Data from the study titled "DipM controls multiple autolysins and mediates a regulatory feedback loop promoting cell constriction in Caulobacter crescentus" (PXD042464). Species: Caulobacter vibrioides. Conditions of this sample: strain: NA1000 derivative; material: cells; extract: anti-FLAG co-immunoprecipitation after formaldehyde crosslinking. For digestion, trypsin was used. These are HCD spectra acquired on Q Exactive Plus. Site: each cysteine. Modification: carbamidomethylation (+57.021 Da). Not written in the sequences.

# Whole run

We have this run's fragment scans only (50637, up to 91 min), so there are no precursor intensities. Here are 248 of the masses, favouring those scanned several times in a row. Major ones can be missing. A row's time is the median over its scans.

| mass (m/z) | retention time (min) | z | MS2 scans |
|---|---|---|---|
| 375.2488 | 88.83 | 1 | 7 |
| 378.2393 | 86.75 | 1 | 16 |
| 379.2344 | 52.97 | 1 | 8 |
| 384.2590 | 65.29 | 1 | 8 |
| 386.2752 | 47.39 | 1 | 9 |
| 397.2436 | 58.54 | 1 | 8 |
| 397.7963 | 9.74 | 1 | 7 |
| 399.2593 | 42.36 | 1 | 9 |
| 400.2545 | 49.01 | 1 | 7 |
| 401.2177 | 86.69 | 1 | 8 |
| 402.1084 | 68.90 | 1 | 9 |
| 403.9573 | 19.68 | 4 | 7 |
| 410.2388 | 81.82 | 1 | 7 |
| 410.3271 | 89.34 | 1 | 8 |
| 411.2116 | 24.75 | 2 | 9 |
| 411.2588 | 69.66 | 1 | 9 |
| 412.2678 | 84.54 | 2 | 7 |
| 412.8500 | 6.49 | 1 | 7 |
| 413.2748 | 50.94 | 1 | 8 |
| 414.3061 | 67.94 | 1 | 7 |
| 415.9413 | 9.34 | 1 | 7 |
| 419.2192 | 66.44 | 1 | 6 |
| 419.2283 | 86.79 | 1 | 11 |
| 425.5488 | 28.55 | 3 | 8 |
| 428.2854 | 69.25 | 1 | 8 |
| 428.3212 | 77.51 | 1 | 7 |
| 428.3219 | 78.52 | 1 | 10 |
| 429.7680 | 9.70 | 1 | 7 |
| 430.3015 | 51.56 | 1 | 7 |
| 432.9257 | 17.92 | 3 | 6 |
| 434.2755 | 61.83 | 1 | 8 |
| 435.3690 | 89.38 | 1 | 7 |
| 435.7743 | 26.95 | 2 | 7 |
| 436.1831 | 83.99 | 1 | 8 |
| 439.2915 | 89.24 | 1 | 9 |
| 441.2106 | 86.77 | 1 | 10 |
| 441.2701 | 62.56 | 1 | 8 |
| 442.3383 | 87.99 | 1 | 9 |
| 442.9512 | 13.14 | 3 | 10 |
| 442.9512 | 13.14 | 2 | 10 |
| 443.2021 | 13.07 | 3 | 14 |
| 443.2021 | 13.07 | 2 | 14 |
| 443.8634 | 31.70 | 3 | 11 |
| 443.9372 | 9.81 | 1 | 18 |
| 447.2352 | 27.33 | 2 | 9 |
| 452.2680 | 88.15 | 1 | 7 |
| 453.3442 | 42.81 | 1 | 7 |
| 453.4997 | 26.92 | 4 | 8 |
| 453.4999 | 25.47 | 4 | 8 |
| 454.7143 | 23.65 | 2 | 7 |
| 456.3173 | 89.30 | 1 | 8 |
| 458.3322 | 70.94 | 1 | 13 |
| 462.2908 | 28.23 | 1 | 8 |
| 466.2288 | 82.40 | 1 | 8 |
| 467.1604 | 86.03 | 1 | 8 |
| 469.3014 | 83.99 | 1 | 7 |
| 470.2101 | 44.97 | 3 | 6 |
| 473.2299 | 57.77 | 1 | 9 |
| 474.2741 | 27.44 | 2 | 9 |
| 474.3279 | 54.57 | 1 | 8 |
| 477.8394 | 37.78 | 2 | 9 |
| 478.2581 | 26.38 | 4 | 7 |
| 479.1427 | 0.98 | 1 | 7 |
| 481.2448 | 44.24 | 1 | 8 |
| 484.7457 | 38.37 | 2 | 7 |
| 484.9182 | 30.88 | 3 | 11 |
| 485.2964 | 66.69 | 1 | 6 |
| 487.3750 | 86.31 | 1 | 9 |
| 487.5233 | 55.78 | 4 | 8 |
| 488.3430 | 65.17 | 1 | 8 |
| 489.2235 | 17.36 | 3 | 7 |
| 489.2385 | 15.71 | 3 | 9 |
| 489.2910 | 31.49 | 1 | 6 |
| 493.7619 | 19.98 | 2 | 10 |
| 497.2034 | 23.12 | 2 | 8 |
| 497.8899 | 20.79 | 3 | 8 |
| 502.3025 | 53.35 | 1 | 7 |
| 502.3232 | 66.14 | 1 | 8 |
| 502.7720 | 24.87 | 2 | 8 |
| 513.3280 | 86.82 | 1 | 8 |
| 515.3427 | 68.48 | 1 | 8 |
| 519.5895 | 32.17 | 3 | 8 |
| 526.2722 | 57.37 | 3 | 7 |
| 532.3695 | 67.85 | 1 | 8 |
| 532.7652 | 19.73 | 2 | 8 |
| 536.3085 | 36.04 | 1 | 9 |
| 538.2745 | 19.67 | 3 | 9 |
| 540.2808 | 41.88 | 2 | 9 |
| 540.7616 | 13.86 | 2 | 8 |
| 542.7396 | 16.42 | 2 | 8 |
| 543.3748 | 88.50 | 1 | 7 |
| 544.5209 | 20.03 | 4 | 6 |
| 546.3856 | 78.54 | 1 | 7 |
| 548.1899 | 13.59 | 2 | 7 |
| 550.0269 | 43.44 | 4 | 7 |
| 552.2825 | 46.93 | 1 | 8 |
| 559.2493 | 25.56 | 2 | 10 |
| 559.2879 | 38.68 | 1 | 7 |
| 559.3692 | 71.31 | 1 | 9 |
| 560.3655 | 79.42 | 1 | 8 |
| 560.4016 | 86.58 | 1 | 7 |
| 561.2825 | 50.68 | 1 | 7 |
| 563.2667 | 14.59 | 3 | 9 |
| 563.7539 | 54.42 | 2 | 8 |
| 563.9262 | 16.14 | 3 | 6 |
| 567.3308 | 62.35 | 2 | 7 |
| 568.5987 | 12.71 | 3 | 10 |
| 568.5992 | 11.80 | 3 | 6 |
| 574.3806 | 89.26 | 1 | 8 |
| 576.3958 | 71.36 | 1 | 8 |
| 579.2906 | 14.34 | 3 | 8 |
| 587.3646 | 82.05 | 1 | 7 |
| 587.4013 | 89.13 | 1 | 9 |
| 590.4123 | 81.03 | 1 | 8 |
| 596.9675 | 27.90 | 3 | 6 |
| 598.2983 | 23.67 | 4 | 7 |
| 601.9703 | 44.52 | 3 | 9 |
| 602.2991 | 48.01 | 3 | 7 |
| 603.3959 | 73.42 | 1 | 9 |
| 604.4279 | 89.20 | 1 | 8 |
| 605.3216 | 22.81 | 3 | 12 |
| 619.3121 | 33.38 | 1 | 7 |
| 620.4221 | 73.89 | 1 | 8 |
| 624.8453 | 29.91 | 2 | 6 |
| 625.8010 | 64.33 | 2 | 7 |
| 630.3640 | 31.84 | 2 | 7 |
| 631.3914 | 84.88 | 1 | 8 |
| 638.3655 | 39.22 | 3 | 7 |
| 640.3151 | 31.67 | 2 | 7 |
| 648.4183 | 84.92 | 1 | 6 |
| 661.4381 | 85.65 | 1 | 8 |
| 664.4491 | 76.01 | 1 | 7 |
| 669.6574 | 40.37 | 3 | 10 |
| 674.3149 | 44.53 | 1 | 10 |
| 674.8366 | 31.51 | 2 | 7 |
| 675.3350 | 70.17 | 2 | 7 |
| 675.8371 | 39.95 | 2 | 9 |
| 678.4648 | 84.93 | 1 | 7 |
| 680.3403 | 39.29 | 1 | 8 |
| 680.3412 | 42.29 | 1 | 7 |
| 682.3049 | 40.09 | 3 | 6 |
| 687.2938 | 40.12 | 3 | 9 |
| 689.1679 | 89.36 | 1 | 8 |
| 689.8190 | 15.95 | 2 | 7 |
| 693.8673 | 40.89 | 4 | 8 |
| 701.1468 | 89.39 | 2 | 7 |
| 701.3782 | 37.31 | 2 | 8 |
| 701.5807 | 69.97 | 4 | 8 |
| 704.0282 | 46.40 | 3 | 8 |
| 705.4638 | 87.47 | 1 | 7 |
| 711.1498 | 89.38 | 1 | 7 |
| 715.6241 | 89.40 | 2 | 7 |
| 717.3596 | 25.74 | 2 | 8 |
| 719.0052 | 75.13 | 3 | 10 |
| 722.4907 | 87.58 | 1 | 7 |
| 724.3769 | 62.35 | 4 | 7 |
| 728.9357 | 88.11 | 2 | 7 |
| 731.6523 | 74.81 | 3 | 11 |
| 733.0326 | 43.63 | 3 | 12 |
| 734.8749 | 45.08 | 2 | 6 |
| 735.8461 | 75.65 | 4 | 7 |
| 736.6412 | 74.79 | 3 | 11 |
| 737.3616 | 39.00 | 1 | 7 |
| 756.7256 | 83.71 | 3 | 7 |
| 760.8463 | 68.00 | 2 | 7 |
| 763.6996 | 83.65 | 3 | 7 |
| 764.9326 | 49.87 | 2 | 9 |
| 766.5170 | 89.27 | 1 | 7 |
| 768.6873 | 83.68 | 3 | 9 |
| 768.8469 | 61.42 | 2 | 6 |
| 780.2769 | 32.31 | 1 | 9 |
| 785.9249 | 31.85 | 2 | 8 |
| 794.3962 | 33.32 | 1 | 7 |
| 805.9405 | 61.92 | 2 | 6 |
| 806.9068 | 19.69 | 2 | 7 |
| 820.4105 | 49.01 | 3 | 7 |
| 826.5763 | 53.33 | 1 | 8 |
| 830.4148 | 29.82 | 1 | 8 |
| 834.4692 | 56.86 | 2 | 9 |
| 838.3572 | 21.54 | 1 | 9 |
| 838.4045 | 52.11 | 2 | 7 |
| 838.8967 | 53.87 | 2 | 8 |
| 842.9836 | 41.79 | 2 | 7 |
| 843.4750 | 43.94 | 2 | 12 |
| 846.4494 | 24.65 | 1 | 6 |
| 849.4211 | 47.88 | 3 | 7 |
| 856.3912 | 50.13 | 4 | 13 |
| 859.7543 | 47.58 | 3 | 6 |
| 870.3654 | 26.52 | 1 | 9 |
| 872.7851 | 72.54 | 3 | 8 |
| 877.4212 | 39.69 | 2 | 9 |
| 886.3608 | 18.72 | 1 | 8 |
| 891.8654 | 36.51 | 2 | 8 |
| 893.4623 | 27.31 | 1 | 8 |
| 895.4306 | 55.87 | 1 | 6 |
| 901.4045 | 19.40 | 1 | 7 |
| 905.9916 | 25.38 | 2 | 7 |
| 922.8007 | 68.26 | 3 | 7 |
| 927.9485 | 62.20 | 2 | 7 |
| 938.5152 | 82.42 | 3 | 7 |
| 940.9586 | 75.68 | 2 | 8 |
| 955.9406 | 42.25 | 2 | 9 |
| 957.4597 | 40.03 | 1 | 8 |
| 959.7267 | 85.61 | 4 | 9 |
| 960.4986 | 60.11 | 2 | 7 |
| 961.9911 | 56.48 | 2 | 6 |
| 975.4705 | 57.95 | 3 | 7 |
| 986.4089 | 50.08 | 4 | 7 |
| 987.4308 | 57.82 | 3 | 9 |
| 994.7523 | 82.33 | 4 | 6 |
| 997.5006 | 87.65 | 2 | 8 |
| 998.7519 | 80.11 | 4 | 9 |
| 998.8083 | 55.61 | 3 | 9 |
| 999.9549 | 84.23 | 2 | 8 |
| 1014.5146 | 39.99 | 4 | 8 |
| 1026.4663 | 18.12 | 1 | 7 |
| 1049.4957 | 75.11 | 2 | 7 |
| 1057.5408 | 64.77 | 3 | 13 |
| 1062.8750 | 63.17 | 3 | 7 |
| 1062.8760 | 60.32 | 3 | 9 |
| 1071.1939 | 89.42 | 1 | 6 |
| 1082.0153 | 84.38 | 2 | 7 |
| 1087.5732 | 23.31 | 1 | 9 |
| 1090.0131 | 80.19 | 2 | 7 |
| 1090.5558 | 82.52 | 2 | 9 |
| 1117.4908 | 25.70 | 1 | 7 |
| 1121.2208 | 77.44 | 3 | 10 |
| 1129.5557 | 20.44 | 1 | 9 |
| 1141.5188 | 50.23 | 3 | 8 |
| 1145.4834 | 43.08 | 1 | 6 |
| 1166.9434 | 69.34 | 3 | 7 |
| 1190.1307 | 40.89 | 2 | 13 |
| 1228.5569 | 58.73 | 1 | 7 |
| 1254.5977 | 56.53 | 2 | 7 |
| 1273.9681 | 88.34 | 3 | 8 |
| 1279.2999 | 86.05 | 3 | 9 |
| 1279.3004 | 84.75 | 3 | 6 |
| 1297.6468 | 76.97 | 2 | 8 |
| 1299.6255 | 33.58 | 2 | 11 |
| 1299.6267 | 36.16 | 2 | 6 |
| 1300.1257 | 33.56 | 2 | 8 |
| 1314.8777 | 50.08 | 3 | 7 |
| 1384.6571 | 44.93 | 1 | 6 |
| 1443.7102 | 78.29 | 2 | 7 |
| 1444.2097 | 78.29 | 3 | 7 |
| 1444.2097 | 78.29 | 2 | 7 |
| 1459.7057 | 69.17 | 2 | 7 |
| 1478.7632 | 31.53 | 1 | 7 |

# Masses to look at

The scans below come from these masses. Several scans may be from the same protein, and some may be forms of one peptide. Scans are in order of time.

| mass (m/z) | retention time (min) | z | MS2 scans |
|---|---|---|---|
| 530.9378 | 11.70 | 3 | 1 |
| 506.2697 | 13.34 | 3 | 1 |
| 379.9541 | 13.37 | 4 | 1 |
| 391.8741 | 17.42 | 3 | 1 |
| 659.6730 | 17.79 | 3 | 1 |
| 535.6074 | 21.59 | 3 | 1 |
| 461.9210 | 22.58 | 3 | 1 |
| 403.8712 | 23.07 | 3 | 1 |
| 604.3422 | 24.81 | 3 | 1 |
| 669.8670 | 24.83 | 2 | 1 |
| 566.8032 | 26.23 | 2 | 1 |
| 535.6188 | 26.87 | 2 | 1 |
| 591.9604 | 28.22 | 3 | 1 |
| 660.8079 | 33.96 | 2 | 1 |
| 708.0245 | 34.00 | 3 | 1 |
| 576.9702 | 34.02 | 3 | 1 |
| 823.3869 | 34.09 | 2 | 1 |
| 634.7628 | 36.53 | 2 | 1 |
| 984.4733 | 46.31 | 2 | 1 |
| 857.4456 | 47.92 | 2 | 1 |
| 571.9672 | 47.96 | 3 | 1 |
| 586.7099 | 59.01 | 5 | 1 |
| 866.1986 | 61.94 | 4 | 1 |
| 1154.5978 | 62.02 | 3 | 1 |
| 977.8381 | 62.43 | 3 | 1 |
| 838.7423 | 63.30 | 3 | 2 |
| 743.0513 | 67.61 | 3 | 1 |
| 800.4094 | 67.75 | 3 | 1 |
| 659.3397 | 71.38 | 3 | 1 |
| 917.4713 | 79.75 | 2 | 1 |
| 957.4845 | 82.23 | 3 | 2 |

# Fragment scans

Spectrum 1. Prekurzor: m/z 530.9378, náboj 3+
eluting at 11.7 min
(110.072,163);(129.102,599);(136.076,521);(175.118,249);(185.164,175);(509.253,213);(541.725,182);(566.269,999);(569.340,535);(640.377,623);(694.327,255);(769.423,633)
Annotation:
mz,ion
136.076,imm(Y)
175.118,y1
185.164,a2
566.269,y5
569.340,b5
640.377,b6
694.327,y6
769.423,b7
Best match: IVRAEAEQQGYNGR
Match probability: 99%
Other contenders: nothing close

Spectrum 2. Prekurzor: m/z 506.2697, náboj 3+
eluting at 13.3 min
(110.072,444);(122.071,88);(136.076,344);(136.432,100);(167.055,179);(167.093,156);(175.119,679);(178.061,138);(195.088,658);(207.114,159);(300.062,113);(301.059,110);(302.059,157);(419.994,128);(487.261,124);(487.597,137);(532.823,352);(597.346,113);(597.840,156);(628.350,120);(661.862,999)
Annotation:
mz,ion
110.072,imm(H)
167.093,a2
175.119,y1
195.088,b2
487.261,y12^3
487.597,y12^3 13C
532.823,y9^2
597.346,y10^2
661.862,y11^2
Best match: GHEEVREAHAILR
Match probability: 90%
Other contenders: nothing close

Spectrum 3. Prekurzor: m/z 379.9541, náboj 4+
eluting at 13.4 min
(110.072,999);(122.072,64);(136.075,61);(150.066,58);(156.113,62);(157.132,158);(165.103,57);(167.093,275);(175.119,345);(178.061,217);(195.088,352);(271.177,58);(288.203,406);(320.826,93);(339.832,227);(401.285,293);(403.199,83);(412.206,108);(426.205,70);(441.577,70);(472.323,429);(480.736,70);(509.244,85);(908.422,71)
Annotation:
mz,ion
110.072,imm(H)
167.093,a2
175.119,y1
195.088,b2
271.177,y2-NH3
288.203,y2
401.285,y3
441.577,y11^3
472.323,y4
908.422,b8
Best match: GHEEVREAHAILR
Match probability: 99%
Other contenders: nothing close

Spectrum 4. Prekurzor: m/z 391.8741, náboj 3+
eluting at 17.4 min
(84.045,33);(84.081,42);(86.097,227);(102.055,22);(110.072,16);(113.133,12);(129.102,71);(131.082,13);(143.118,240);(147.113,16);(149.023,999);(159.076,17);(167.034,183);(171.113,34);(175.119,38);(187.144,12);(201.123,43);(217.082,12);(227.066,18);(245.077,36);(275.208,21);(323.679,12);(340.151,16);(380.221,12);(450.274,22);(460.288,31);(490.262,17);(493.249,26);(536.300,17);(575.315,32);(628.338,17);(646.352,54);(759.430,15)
Annotation:
mz,ion
84.045,imm(E-H2O)
84.081,imm(K-NH3)
86.097,imm(L/I)
102.055,imm(E)
129.102,y1-H2O
143.118,a2
147.113,y1
171.113,b2
275.208,y2
323.679,y6^2
380.221,y7^2
460.288,y4
493.249,y9-H2O^2
575.315,y5
628.338,y6-H2O
646.352,y6
759.430,y7
Best match: GIEDLADGQKK
Match probability: 99%
Other contenders: nothing close

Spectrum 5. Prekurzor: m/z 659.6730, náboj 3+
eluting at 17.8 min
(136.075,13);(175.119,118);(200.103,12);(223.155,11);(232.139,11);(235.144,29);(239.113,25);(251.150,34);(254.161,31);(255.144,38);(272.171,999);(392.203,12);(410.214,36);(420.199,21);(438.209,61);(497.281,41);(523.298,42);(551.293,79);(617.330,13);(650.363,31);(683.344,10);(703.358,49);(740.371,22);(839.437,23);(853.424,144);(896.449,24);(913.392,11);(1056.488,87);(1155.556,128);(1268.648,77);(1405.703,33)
Annotation:
mz,ion
175.119,y1
200.103,b3
223.155,internal HL-CO
239.113,internal TH
251.150,internal HL
254.161,y2-H2O
255.144,y2-NH3
272.171,y2
410.214,a5
420.199,b5-H2O
438.209,b5
523.298,a6
551.293,b6
617.330,b12^2
650.363,b7
839.437,y8-H2O
853.424,b17^2
Best match: AGATHLVCGRPITAANDPR
Match probability: 90%
Other contenders: nothing close

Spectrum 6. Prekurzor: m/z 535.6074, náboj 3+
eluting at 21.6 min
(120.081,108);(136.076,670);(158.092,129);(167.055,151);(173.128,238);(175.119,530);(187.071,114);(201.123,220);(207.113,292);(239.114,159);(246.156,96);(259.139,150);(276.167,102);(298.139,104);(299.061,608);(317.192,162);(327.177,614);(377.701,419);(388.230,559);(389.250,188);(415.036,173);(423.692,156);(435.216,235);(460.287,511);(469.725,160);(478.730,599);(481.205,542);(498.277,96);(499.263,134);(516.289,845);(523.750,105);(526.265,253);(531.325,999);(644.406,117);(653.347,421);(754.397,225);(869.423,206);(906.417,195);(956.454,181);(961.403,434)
Annotation:
mz,ion
158.092,y1-NH3
175.119,y1
259.139,y2-NH3
276.167,y2
389.250,y3
423.692,b7^2
460.287,y4
481.205,b8^2
531.325,y5
644.406,y6
961.403,b8
Best match: RKEMGEDDIAAITR
Match probability: 99%
Other contenders: nothing close

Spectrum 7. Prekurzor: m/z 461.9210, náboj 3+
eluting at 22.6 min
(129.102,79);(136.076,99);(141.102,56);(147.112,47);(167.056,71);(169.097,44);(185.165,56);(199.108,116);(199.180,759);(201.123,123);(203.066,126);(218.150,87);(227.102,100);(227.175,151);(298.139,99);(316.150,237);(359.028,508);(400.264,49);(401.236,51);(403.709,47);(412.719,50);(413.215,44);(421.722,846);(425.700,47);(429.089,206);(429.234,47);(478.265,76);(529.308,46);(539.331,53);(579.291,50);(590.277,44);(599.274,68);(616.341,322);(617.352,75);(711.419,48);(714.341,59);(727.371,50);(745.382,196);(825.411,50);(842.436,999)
Annotation:
mz,ion
129.102,y1-H2O
147.112,y1
199.108,internal PE-CO
199.180,a2
201.123,internal LS
203.066,internal SD
227.102,internal PE
227.175,b2
298.139,internal LSD-H2O
316.150,internal LSD
400.264,y3
401.236,a4
412.719,y7-H2O^2
421.722,y7^2
429.234,b4
478.265,y8^2
529.308,y4
579.291,y10^2
599.274,internal PESER
616.341,y5
727.371,y6-H2O
745.382,y6
825.411,y7-NH3
842.436,y7
Best match: LLSDIPESERPK
Match probability: 99%
Other contenders: nothing close

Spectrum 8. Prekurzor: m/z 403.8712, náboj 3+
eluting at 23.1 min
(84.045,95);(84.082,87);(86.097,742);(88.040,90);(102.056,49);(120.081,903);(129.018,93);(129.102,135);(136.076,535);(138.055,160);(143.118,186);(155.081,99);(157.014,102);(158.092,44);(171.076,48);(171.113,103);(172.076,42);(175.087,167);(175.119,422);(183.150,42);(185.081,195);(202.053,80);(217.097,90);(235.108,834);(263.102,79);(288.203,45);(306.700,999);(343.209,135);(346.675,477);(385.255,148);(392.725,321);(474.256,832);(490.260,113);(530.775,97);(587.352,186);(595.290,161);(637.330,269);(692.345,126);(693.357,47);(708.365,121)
Annotation:
mz,ion
86.097,imm(L/I)
88.040,a1
120.081,imm(F)
136.076,imm(Y)
158.092,y1-NH3
175.119,y1
235.108,a2
263.102,b2
288.203,y2
306.700,y5^2
385.255,y3
392.725,y7^2
474.256,y8^2
Best match: DFYGDARPIR
Match probability: 99%
Other contenders: nothing close

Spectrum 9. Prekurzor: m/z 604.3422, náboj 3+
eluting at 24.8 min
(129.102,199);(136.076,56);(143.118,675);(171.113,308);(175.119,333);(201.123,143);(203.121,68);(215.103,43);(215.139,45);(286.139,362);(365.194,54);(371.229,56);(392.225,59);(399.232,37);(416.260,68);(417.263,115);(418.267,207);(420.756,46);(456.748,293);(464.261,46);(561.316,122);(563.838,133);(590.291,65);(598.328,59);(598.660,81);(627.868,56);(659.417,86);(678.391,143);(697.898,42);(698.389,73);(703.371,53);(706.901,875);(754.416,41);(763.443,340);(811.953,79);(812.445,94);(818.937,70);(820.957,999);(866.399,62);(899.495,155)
Annotation:
mz,ion
143.118,a2
171.113,b2
175.119,y1
201.123,internal LS
215.103,internal VD
286.139,b3
563.838,y10^2
627.868,y11^2
659.417,y6
678.391,y12^2
697.898,y13-H2O^2
698.389,y13-NH3^2
706.901,y13^2
763.443,y14^2
811.953,y15-H2O^2
812.445,y15-NH3^2
820.957,y15^2
Best match: AVDIGTQPVRDVGLSKR
Match probability: 99%
Other contenders: nothing close
Probably mixed in: EIRLERDPVITQADR, charge 3, m/z 604.33; its peaks: b3 399.232, y5 590.291, y6 703.371, y8 899.495

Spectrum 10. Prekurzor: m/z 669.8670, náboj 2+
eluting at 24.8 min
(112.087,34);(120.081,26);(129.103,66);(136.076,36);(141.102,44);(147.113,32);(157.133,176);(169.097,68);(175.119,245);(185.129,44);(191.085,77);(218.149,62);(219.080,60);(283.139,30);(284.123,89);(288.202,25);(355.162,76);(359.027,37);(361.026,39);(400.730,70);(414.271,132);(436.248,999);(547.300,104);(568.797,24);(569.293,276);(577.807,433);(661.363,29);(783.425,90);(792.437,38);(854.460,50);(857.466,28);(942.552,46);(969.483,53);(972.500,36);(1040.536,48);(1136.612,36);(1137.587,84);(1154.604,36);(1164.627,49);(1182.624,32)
Annotation:
mz,ion
112.087,imm(R-NH3)
120.081,imm(F)
141.102,internal PA-CO
157.133,a2
169.097,internal PA
175.119,y1
185.129,b2
284.123,internal PAD
355.162,internal PADA
400.730,y7^2
436.248,y8^2
547.300,y5
568.797,y11-H2O^2
569.293,y11-NH3^2
577.807,y11^2
783.425,y7-NH3
792.437,b8
854.460,y8-NH3
969.483,y9-NH3
1040.536,y10-NH3
1137.587,y11-NH3
1154.604,y11
Best match: ALPADAPRPGAFR
Match probability: 90%
Other contenders: nothing close

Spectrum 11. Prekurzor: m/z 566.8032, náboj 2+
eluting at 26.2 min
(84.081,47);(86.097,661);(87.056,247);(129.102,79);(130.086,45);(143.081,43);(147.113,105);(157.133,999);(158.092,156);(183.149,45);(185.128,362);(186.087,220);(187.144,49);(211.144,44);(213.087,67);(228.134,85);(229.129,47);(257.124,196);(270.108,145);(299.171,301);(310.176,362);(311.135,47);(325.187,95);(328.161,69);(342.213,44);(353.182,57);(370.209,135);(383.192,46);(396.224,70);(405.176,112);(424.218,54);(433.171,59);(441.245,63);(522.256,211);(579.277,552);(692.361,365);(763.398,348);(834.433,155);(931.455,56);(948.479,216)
Annotation:
mz,ion
84.081,imm(K-NH3)
86.097,imm(L/I)
87.056,imm(N)
129.102,y1-H2O
130.086,y1-NH3
143.081,internal AA
147.113,y1
157.133,a2
158.092,internal NA-CO
185.128,b2
186.087,internal NA
213.087,internal PD
228.134,internal LN
257.124,internal NAA
270.108,internal GPD
299.171,b3
310.176,y2
342.213,a4
353.182,b4-NH3
370.209,b4
383.192,internal LGPD
424.218,b5-NH3
433.171,internal GPDY
441.245,b5
522.256,y4
579.277,y5
692.361,y6
763.398,y7
834.433,y8
931.455,y9-NH3
948.479,y9
Best match: ALNAALGPDYK
Match probability: 99%
Other contenders: nothing close

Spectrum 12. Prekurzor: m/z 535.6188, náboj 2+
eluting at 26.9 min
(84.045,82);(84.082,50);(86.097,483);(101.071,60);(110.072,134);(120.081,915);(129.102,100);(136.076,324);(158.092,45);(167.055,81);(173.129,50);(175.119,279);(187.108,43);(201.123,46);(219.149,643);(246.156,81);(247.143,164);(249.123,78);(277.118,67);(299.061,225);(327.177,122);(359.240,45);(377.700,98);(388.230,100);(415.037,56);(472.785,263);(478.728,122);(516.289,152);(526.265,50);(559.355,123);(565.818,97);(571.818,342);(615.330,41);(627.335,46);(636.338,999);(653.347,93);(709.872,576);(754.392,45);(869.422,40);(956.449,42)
Annotation: -
Best match: unassigned

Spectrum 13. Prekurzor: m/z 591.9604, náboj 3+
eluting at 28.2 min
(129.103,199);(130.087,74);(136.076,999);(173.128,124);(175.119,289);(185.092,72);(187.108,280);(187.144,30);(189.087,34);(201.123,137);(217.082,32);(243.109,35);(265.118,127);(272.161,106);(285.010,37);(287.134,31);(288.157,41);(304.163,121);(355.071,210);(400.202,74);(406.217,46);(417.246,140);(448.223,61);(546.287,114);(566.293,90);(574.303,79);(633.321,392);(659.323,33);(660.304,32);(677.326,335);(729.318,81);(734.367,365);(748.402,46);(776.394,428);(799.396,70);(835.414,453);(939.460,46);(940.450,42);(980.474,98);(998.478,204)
Annotation:
mz,ion
136.076,imm(Y)
175.119,y1
189.087,internal TS
217.082,internal DT
265.118,internal YT
287.134,y2-NH3
304.163,y2
417.246,y3
448.223,b4
546.287,y4
633.321,y5
659.323,b6-H2O
660.304,b6-NH3
677.326,b6
734.367,y6
748.402,a7
776.394,b7
835.414,y7
939.460,b8
980.474,y8-H2O
998.478,y8
Best match: KGFDTQVYTTSEIER
Match probability: 99%
Other contenders: nothing close

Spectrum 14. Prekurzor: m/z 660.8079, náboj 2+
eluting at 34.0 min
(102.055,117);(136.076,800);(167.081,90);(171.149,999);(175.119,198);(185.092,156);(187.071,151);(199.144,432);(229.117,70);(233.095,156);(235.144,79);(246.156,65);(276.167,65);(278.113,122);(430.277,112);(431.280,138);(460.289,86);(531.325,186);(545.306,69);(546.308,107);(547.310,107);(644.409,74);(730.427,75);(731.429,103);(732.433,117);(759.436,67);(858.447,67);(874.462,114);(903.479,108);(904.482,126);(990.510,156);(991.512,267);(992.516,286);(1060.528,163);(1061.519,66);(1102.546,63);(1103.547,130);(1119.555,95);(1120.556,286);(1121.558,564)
Relative to scan 6, the neutral mass is about 284.20 Da lighter. Recurring here: that scan's y1, y2, y4, y5 and y6.
Annotation:
mz,ion
102.055,a1
175.119,y1
233.095,a2
276.167,y2
460.289,y4
531.325,y5
644.409,y6
759.436,y7
874.462,y8
1060.528,y10
Best match: EMGEDDIAAITR
Match probability: 99%
Other contenders: nothing close

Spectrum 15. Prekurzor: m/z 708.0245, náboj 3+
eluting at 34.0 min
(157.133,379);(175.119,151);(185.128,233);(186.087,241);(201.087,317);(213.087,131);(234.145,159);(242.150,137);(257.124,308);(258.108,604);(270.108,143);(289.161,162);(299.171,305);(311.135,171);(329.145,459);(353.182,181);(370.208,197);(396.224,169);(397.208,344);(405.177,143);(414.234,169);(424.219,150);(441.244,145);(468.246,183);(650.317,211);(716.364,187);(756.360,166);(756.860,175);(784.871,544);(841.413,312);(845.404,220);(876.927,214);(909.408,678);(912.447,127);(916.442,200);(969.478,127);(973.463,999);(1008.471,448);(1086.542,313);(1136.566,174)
Compared with scan 11, this peptide measures about 989.46 Da heavier. The peaks in common include that scan's b2, b3, b4 and b5. Moved by the same mass: that scan's y1 to 1136.566 (y10 here).
Annotation:
mz,ion
157.133,a2
175.119,y1
185.128,b2
186.087,internal NA
201.087,internal AE
213.087,internal PD
242.150,internal ALG
257.124,internal NAA
270.108,internal GPD
289.161,y2
299.171,b3
353.182,b4-NH3
370.208,b4
424.219,b5-NH3
441.244,b5
650.317,y11^2
756.360,y13^2
756.860,y13^2 13C
784.871,y14^2
841.413,y15^2
876.927,y16^2
909.408,y8
912.447,y17^2
969.478,y18^2
1008.471,y9
1136.566,y10
Best match: ALNAALGPDYKVGAEYAENR
Match probability: 99%
Other contenders: nothing close
Probably mixed in: GAEALGAETFAYSK, charge 2, m/z 707.85; its peaks: y2 234.145, b3 258.108, b4 329.145, y3 397.208, y4 468.246, y6 716.364, y7 845.404, y8 916.442, y9 973.463, y10 1086.542

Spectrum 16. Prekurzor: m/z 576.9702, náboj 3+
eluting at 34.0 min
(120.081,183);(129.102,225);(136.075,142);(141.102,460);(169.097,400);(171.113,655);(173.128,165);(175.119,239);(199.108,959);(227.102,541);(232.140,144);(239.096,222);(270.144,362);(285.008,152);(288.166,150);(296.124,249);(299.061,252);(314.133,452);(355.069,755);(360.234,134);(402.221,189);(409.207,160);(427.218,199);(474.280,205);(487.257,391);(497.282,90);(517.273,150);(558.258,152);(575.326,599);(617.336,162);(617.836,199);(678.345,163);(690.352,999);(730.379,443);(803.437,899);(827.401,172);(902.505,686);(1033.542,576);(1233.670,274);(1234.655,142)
Annotation:
mz,ion
141.102,internal PA-CO
169.097,internal PA
171.113,a2
175.119,y1
199.108,b2
227.102,internal PE
232.140,y2
270.144,b3
288.166,y5^2
296.124,internal PES-H2O
314.133,internal PES
360.234,y3
402.221,y7^2
427.218,internal PESI
474.280,y4
487.257,y13^3
517.273,y9^2
558.258,internal PESIM
575.326,y5
617.336,y11^2
617.836,y11^2 13C
678.345,b7-H2O
690.352,y6
730.379,y13^2
803.437,y7
827.401,b8
902.505,y8
1033.542,y9
1233.670,y11
Best match: TPAPESIMVIDTNKGR
Match probability: 99%
Other contenders: nothing close

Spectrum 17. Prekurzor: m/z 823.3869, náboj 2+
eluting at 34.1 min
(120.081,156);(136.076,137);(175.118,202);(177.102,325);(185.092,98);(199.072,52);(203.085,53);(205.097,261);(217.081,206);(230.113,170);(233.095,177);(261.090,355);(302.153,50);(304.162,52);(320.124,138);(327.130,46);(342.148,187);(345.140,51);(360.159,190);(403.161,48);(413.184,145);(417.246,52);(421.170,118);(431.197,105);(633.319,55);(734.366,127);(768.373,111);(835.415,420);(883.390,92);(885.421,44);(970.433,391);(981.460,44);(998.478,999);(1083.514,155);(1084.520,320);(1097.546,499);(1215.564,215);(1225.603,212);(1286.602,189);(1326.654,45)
Compared with scan 13, the neutral mass is about 128.10 Da lighter. The peaks in common include scan 13's y1, y2, y3, y5, y6, y7 and y8. Moved by the same mass: that scan's b4 to 320.124 (b3 here).
Annotation:
mz,ion
120.081,imm(F)
136.076,imm(Y)
175.118,y1
177.102,a2
199.072,internal DT-H2O
205.097,b2
217.081,internal DT
230.113,internal TQ
304.162,y2
320.124,b3
327.130,internal DTQ-H2O
345.140,internal DTQ
403.161,b4-H2O
417.246,y3
421.170,b4
633.319,y5
734.366,y6
835.415,y7
981.460,y8-NH3
998.478,y8
1097.546,y9
1225.603,y10
1326.654,y11
Best match: GFDTQVYTTSEIER
Match probability: 99%
Other contenders: nothing close

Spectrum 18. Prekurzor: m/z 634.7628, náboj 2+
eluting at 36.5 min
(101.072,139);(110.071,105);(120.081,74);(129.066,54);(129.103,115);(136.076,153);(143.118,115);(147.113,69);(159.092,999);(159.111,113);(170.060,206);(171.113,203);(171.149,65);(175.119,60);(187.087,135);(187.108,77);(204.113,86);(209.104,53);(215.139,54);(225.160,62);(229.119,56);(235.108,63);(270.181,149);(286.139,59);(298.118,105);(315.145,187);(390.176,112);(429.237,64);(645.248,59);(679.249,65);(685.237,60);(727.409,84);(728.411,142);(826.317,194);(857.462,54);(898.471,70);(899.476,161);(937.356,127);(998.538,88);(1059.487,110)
Annotation:
mz,ion
101.072,a2
110.071,imm(H)
120.081,imm(F)
129.066,b2
136.076,imm(Y)
159.092,imm(W)
209.104,internal HA
235.108,y2-H2O
315.145,b3
390.176,y3
679.249,y5
826.317,y6
937.356,y7-NH3
Best match: GAWQFCEHAY
Match probability: 99%
Other contenders: nothing close

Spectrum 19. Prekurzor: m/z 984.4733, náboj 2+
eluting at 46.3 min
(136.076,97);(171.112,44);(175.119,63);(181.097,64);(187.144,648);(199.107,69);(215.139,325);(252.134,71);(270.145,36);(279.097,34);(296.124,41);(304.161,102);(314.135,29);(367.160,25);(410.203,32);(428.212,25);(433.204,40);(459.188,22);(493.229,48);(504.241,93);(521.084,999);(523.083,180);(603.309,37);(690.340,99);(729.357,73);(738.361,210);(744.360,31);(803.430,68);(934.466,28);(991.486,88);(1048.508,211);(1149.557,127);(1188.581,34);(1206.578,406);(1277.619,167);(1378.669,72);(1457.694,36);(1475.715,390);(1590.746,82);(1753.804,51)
Annotation:
mz,ion
136.076,imm(Y)
171.112,internal VA
175.119,y1
181.097,internal PT-H2O
187.144,a2
199.107,internal PT
215.139,b2
252.134,internal PTA-H2O
270.145,internal PTA
279.097,internal YD
296.124,internal DPT-H2O
304.161,y2
314.135,internal DPT
428.212,internal PTAGT
433.204,y3
493.229,b4
504.241,y4
603.309,y5
690.340,y6
729.357,y15-H2O^2
738.361,y15^2
744.360,b7-H2O
803.430,y7
934.466,y8
991.486,y9
1048.508,y10
1149.557,y11
1206.578,y12
1277.619,y13
1378.669,y14
1457.694,y15-H2O
1475.715,y15
1590.746,y16
1753.804,y17
Best match: TIYDPTAGTGGMLSVAEER
Match probability: 99%
Other contenders: nothing close

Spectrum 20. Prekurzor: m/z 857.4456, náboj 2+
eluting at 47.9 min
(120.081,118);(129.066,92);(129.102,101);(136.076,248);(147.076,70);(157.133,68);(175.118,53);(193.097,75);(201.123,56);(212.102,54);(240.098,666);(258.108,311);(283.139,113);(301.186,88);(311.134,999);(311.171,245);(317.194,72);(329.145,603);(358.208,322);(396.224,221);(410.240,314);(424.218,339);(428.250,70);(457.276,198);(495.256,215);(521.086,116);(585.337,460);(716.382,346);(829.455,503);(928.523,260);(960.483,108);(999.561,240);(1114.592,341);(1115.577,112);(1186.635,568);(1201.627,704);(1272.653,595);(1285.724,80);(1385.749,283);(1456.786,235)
Annotation:
mz,ion
129.066,internal GA
129.102,y1-H2O
212.102,internal GGP
240.098,b2-H2O
258.108,b2
301.186,y3
311.134,b3-H2O
311.171,internal VGGP
329.145,b3
358.208,y4
424.218,b4-H2O
457.276,y5
495.256,b5-H2O
585.337,y7
716.382,y8
829.455,y9
928.523,y10
999.561,y11
1114.592,y12
1201.627,y13
1272.653,y14
1385.749,y15
1456.786,y16
Best match: EQALASDAVLMGAVGGPK
Match probability: 99%
Other contenders: nothing close

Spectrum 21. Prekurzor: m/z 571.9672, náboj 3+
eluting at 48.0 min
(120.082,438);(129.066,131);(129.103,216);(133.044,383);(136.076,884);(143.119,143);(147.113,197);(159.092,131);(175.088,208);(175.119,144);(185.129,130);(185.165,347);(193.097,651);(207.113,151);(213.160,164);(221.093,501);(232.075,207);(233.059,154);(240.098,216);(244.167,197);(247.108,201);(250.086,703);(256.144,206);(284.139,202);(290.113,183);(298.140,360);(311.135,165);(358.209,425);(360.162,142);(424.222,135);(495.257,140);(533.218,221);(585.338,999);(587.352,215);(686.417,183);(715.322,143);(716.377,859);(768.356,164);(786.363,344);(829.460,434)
Same neutral mass as scan 20, in a different charge state and at about the same time. Shared peaks include that scan's y4, y7, y8 and y9.
Annotation:
mz,ion
129.103,y1-H2O
147.113,y1
240.098,b2-H2O
244.167,y2
256.144,y6-NH3^2
311.135,b3-H2O
358.209,y4
424.222,b4-H2O
495.257,b5-H2O
585.338,y7
715.322,b7
716.377,y8
768.356,b8-H2O
786.363,b8
829.460,y9
Best match: EQALASDAVLMGAVGGPK
Match probability: 90%
Other contenders: nothing close

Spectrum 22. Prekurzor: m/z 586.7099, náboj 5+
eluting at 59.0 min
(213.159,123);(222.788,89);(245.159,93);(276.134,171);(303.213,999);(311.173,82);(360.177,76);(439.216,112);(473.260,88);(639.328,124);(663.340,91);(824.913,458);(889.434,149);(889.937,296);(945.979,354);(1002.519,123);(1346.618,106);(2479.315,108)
Annotation:
mz,ion
213.159,b2
276.134,internal FQ
303.213,y2
824.913,y13^2
889.434,y14^2
889.937,y14^2 13C
945.979,y15^2
1002.519,y16^2
Best match: LVFQAVHMILEGDFQRPWTDKDKR
Match probability: 90%
Other contenders: nothing close

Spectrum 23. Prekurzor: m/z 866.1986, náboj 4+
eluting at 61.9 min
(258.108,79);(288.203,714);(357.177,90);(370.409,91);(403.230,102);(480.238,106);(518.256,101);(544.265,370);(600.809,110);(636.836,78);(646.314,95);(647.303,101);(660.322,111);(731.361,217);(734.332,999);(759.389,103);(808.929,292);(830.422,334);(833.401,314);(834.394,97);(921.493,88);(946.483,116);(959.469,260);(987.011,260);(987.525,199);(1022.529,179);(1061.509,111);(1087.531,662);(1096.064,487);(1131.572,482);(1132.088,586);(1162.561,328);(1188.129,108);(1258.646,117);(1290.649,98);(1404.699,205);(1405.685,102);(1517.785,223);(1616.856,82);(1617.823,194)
Annotation:
mz,ion
258.108,internal EQ
288.203,y2
357.177,b7-H2O^2
403.230,y3
480.238,b9^2
518.256,y4
544.265,b10^2
600.809,b11^2
647.303,y5
660.322,b6
731.361,b7
734.332,y6
759.389,y13^2
808.929,y14^2
830.422,b8
833.401,y7
946.483,y8
959.469,b9
987.011,y17^2
1022.529,y18^2
1061.509,y9
1087.531,b10
1096.064,y19^2
1131.572,y20^2
1162.561,y10
1188.129,y21^2
1258.646,b23^2
1290.649,y11
1404.699,y12
1517.785,y13
1616.856,y14
Best match: LSDSKEAVEQIAFADQIVLNKTDLVSEDDLR
Match probability: 99%
Other contenders: nothing close

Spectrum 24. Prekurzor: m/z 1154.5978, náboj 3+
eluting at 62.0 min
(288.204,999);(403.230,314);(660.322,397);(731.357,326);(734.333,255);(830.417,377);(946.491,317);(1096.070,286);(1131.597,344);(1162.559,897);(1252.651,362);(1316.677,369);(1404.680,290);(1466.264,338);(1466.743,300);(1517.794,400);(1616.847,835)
Same neutral mass as scan 23, at another charge and at about the same time. The peaks in common include that scan's y6, y8, y10, y12, y13, y14, y19^2 and y20^2.
Annotation:
mz,ion
288.204,y2
403.230,y3
660.322,b6
731.357,b7
734.333,y6
830.417,b8
946.491,y8
1096.070,y19^2
1131.597,y20^2
1162.559,y10
1316.677,y23^2
1404.680,y12
1466.264,y26^2
1517.794,y13
1616.847,y14
Best match: LSDSKEAVEQIAFADQIVLNKTDLVSEDDLR
Match probability: 90%
Other contenders: nothing close

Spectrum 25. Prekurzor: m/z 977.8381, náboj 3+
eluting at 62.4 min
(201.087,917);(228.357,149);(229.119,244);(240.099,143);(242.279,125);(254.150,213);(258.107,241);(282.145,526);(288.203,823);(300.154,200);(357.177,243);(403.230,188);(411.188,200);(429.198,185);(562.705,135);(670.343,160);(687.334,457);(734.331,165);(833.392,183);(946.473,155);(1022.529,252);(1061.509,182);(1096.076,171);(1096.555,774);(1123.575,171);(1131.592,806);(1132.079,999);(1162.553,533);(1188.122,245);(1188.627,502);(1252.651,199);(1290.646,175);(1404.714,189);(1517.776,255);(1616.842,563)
Against scan 23, the neutral mass is about 530.27 Da lighter. Shared peaks include scan 23's y11, y12, y13, y14, y18^2, y19^2, y20^2 and y21^2. Shifted by that mass: that scan's b7 to 201.087 (b2 here), b8 to 300.154 (b3 here), b9 to 429.198 (b4 here).
Annotation:
mz,ion
201.087,b2
229.119,internal VE
240.099,internal EQ-H2O
258.107,internal EQ
282.145,b3-H2O
288.203,y2
300.154,b3
357.177,internal VEQ
403.230,y3
411.188,b4-H2O
429.198,b4
670.343,b6
734.331,y6
833.392,y7
946.473,y8
1022.529,y18^2
1061.509,y9
1096.076,y19^2
1131.592,y20^2
1162.553,y10
1188.122,y21^2
1188.627,y21^2 13C
1290.646,y11
1404.714,y12
1517.776,y13
1616.842,y14
Best match: EAVEQIAFADQIVLNKTDLVSEDDLR
Match probability: 99%
Other contenders: nothing close

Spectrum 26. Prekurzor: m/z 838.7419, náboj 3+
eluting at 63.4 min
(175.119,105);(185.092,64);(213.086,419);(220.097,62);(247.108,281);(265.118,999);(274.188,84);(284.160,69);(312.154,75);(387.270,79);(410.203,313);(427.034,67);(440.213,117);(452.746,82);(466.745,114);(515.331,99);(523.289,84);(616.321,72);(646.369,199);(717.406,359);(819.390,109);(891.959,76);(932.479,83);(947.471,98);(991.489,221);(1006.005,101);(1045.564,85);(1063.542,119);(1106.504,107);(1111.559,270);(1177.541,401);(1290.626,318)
Annotation:
mz,ion
175.119,y1
185.092,internal PD-CO
213.086,internal PD
265.118,a2
274.188,y2
312.154,internal PDV
387.270,y3
440.213,internal PDVQ
515.331,y4
646.369,y5
717.406,y6
819.390,b14^2
891.959,y15^2
947.471,y16-NH3^2
991.489,y8
1106.504,y9
1111.559,y19^2
1177.541,y10
1290.626,y11
Best match: EYPDVQLEHILADNCAMQLVR
Match probability: 99%
Other contenders: nothing close

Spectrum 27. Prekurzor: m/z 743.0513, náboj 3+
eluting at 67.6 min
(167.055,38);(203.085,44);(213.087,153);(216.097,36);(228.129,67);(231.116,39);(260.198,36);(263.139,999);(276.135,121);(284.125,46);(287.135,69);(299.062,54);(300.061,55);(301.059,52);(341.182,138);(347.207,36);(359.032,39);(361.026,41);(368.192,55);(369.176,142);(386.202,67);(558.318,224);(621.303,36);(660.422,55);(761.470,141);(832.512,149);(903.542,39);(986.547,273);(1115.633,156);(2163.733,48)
Annotation:
mz,ion
260.198,y2
276.135,b3
284.125,internal PDA
558.318,y11^2
621.303,b6-H2O
660.422,y6
761.470,y7
832.512,y8
903.542,y9
1115.633,y11
Best match: AGFVTYVMAGDPDAATTLSVLK
Match probability: 90%
Other contenders: nothing close

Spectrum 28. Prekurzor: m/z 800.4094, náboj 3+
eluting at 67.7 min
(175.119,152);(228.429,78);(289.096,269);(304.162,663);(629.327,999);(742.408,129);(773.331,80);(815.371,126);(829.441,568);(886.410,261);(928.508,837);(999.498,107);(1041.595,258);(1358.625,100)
Annotation:
mz,ion
175.119,y1
289.096,internal CQ
304.162,y2
629.327,y5
742.408,y6
815.371,b8
829.441,y7
886.410,b9
928.508,y8
999.498,b10
1041.595,y9
1358.625,b13
Best match: AGLETDDIALCQAIVSIPIDER
Match probability: 90%
Other contenders: nothing close

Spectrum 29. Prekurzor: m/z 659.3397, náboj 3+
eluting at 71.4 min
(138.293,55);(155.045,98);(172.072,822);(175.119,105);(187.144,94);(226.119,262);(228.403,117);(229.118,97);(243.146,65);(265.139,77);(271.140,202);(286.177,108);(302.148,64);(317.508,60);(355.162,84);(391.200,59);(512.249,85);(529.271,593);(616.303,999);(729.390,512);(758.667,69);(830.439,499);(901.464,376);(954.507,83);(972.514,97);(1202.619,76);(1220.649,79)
Annotation:
mz,ion
155.045,b2-NH3
172.072,b2
175.119,y1
226.119,internal PQ
229.118,internal VE
243.146,a3
265.139,y4^2
271.140,b3
286.177,internal TAL
355.162,internal PQE
391.200,internal ATFA
512.249,y4-NH3
529.271,y4
616.303,y5
729.390,y6
830.439,y7
901.464,y8
954.507,y9-H2O
972.514,y9
1202.619,y11-H2O
Best match: GNVETALATFAATLSPQER
Match probability: 99%
Other contenders: nothing close

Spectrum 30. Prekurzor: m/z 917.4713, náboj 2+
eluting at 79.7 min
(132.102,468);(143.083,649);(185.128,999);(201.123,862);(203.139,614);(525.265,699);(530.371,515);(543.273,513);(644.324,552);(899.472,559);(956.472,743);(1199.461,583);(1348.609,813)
Annotation:
mz,ion
132.102,y1
143.083,internal AA
185.128,y2-H2O
201.123,a2
203.139,y2
525.265,b6-H2O
543.273,b6
644.324,b7
956.472,b10-H2O
1348.609,b14
Best match: DLGGSLTTTQMGDAVLAAL
Match probability: 90%
Other contenders: nothing close

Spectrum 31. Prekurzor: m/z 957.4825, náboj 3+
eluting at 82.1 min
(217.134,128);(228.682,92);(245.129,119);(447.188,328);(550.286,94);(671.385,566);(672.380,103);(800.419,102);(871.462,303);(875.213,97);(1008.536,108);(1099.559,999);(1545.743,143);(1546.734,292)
Annotation:
mz,ion
217.134,internal FP-CO
245.129,internal FP
447.188,internal PFSD
550.286,y10^2
671.385,y6
800.419,y7
871.462,y8
1008.536,b11
1099.559,y10
1545.743,y14
Best match: GLPAAGADLIELGFPFSDPMAEGPTIQR
Match probability: 60%
Other contenders: nothing close

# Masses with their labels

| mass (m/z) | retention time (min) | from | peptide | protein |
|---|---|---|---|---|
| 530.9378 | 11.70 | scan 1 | IVRAEAEQQGYNGR | site-specific DNA-methyltransferase (adenine-specific) (A0A0H3C6A9) |
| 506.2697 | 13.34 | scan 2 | GHEEVREAHAILR | plsX |
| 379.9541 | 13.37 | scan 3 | GHEEVREAHAILR | plsX |
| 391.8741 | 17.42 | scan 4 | GIEDLADGQKK | leuB |
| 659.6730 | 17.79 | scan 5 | AGATHLVCGRPITAANDPR | pyrF |
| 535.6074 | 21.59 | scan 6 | RKEMGEDDIAAITR | site-specific DNA-methyltransferase (adenine-specific) (A0A0H3C6A9) |
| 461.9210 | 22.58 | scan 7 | LLSDIPESERPK | peptidylprolyl isomerase (A0A0H3C747) |
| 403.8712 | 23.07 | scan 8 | DFYGDARPIR | Beta/gamma crystallin family protein (A0A0H3C5H4) |
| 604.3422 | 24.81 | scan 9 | AVDIGTQPVRDVGLSKR | Uncharacterized protein (A0A0H3ICS0) |
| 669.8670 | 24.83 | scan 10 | ALPADAPRPGAFR | rplC |
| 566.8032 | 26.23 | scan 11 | ALNAALGPDYK | Uncharacterized protein (A0A0H3ICS0) |
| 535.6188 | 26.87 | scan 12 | unlabelled | - |
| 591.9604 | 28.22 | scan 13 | KGFDTQVYTTSEIER | leuB |
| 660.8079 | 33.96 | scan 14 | EMGEDDIAAITR | site-specific DNA-methyltransferase (adenine-specific) (A0A0H3C6A9) |
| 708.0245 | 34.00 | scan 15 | ALNAALGPDYKVGAEYAENR | Uncharacterized protein (A0A0H3ICS0) |
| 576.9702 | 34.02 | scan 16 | TPAPESIMVIDTNKGR | peptidylprolyl isomerase (A0A0H3C747) |
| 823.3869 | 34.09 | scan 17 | GFDTQVYTTSEIER | leuB |
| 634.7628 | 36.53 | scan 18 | GAWQFCEHAY | Beta/gamma crystallin family protein (A0A0H3C5H4) |
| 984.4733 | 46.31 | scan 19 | TIYDPTAGTGGMLSVAEER | site-specific DNA-methyltransferase (adenine-specific) (A0A0H3C6A9) |
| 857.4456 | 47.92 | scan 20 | EQALASDAVLMGAVGGPK | leuB |
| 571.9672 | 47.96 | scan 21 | EQALASDAVLMGAVGGPK | leuB |
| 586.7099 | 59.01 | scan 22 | LVFQAVHMILEGDFQRPWTDKDKR | Low-affinity zinc transport protein (A0A0H3C3B1) |
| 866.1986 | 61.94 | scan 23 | LSDSKEAVEQIAFADQIVLNKTDLVSEDDLR | Low-affinity zinc transport protein (A0A0H3C3B1) |
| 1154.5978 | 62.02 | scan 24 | LSDSKEAVEQIAFADQIVLNKTDLVSEDDLR | Low-affinity zinc transport protein (A0A0H3C3B1) |
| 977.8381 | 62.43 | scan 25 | EAVEQIAFADQIVLNKTDLVSEDDLR | Low-affinity zinc transport protein (A0A0H3C3B1) |
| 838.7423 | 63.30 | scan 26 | EYPDVQLEHILADNCAMQLVR | leuB |
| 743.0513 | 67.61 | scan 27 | AGFVTYVMAGDPDAATTLSVLK | trpA |
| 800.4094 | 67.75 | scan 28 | AGLETDDIALCQAIVSIPIDER | LasT-family rRNA methylase (A0A0H3CB27) |
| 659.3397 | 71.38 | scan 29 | GNVETALATFAATLSPQER | CpxP-related protein (A0A0H3CD80) |
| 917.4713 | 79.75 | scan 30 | DLGGSLTTTQMGDAVLAAL | leuB |
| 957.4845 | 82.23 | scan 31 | GLPAAGADLIELGFPFSDPMAEGPTIQR (uncertain) | trpA, if the peptide is right |

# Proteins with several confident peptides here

- Scans 1, 6, 14 and 19: 4 peptides of site-specific DNA-methyltransferase (adenine-specific) (CCNA_00656, A0A0H3C6A9). These scans cover residues 205-223, 297-310 and 429-442 of its 611 residues.
- Scans 4, 13, 17, 20, 21, 26 and 30: 6 peptides of 3-isopropylmalate dehydrogenase (leuB, Q9ABN3). These scans cover residues 56-73, 142-166, 208-228 and 332-350 of its 350 residues.
- Scans 7 and 16: 2 peptides of peptidylprolyl isomerase (CCNA_01654, A0A0H3C747). These scans cover residues 37-52 and 233-244 of its 282 residues.
- Scans 8 and 18: 2 peptides of Beta/gamma crystallin family protein (CCNA_01075, A0A0H3C5H4). These scans cover residues 67-76 and 99-108 of its 138 residues.
- Scans 9, 11 and 15: 3 peptides of Uncharacterized protein (CCNA_03889, A0A0H3ICS0). These scans cover residues 44-60 and 91-110 of its 173 residues.
- Scans 22, 23, 24 and 25: 3 peptides of Low-affinity zinc transport protein (CCNA_00323, A0A0H3C3B1). These scans cover residues 142-172 and 317-340 of its 365 residues.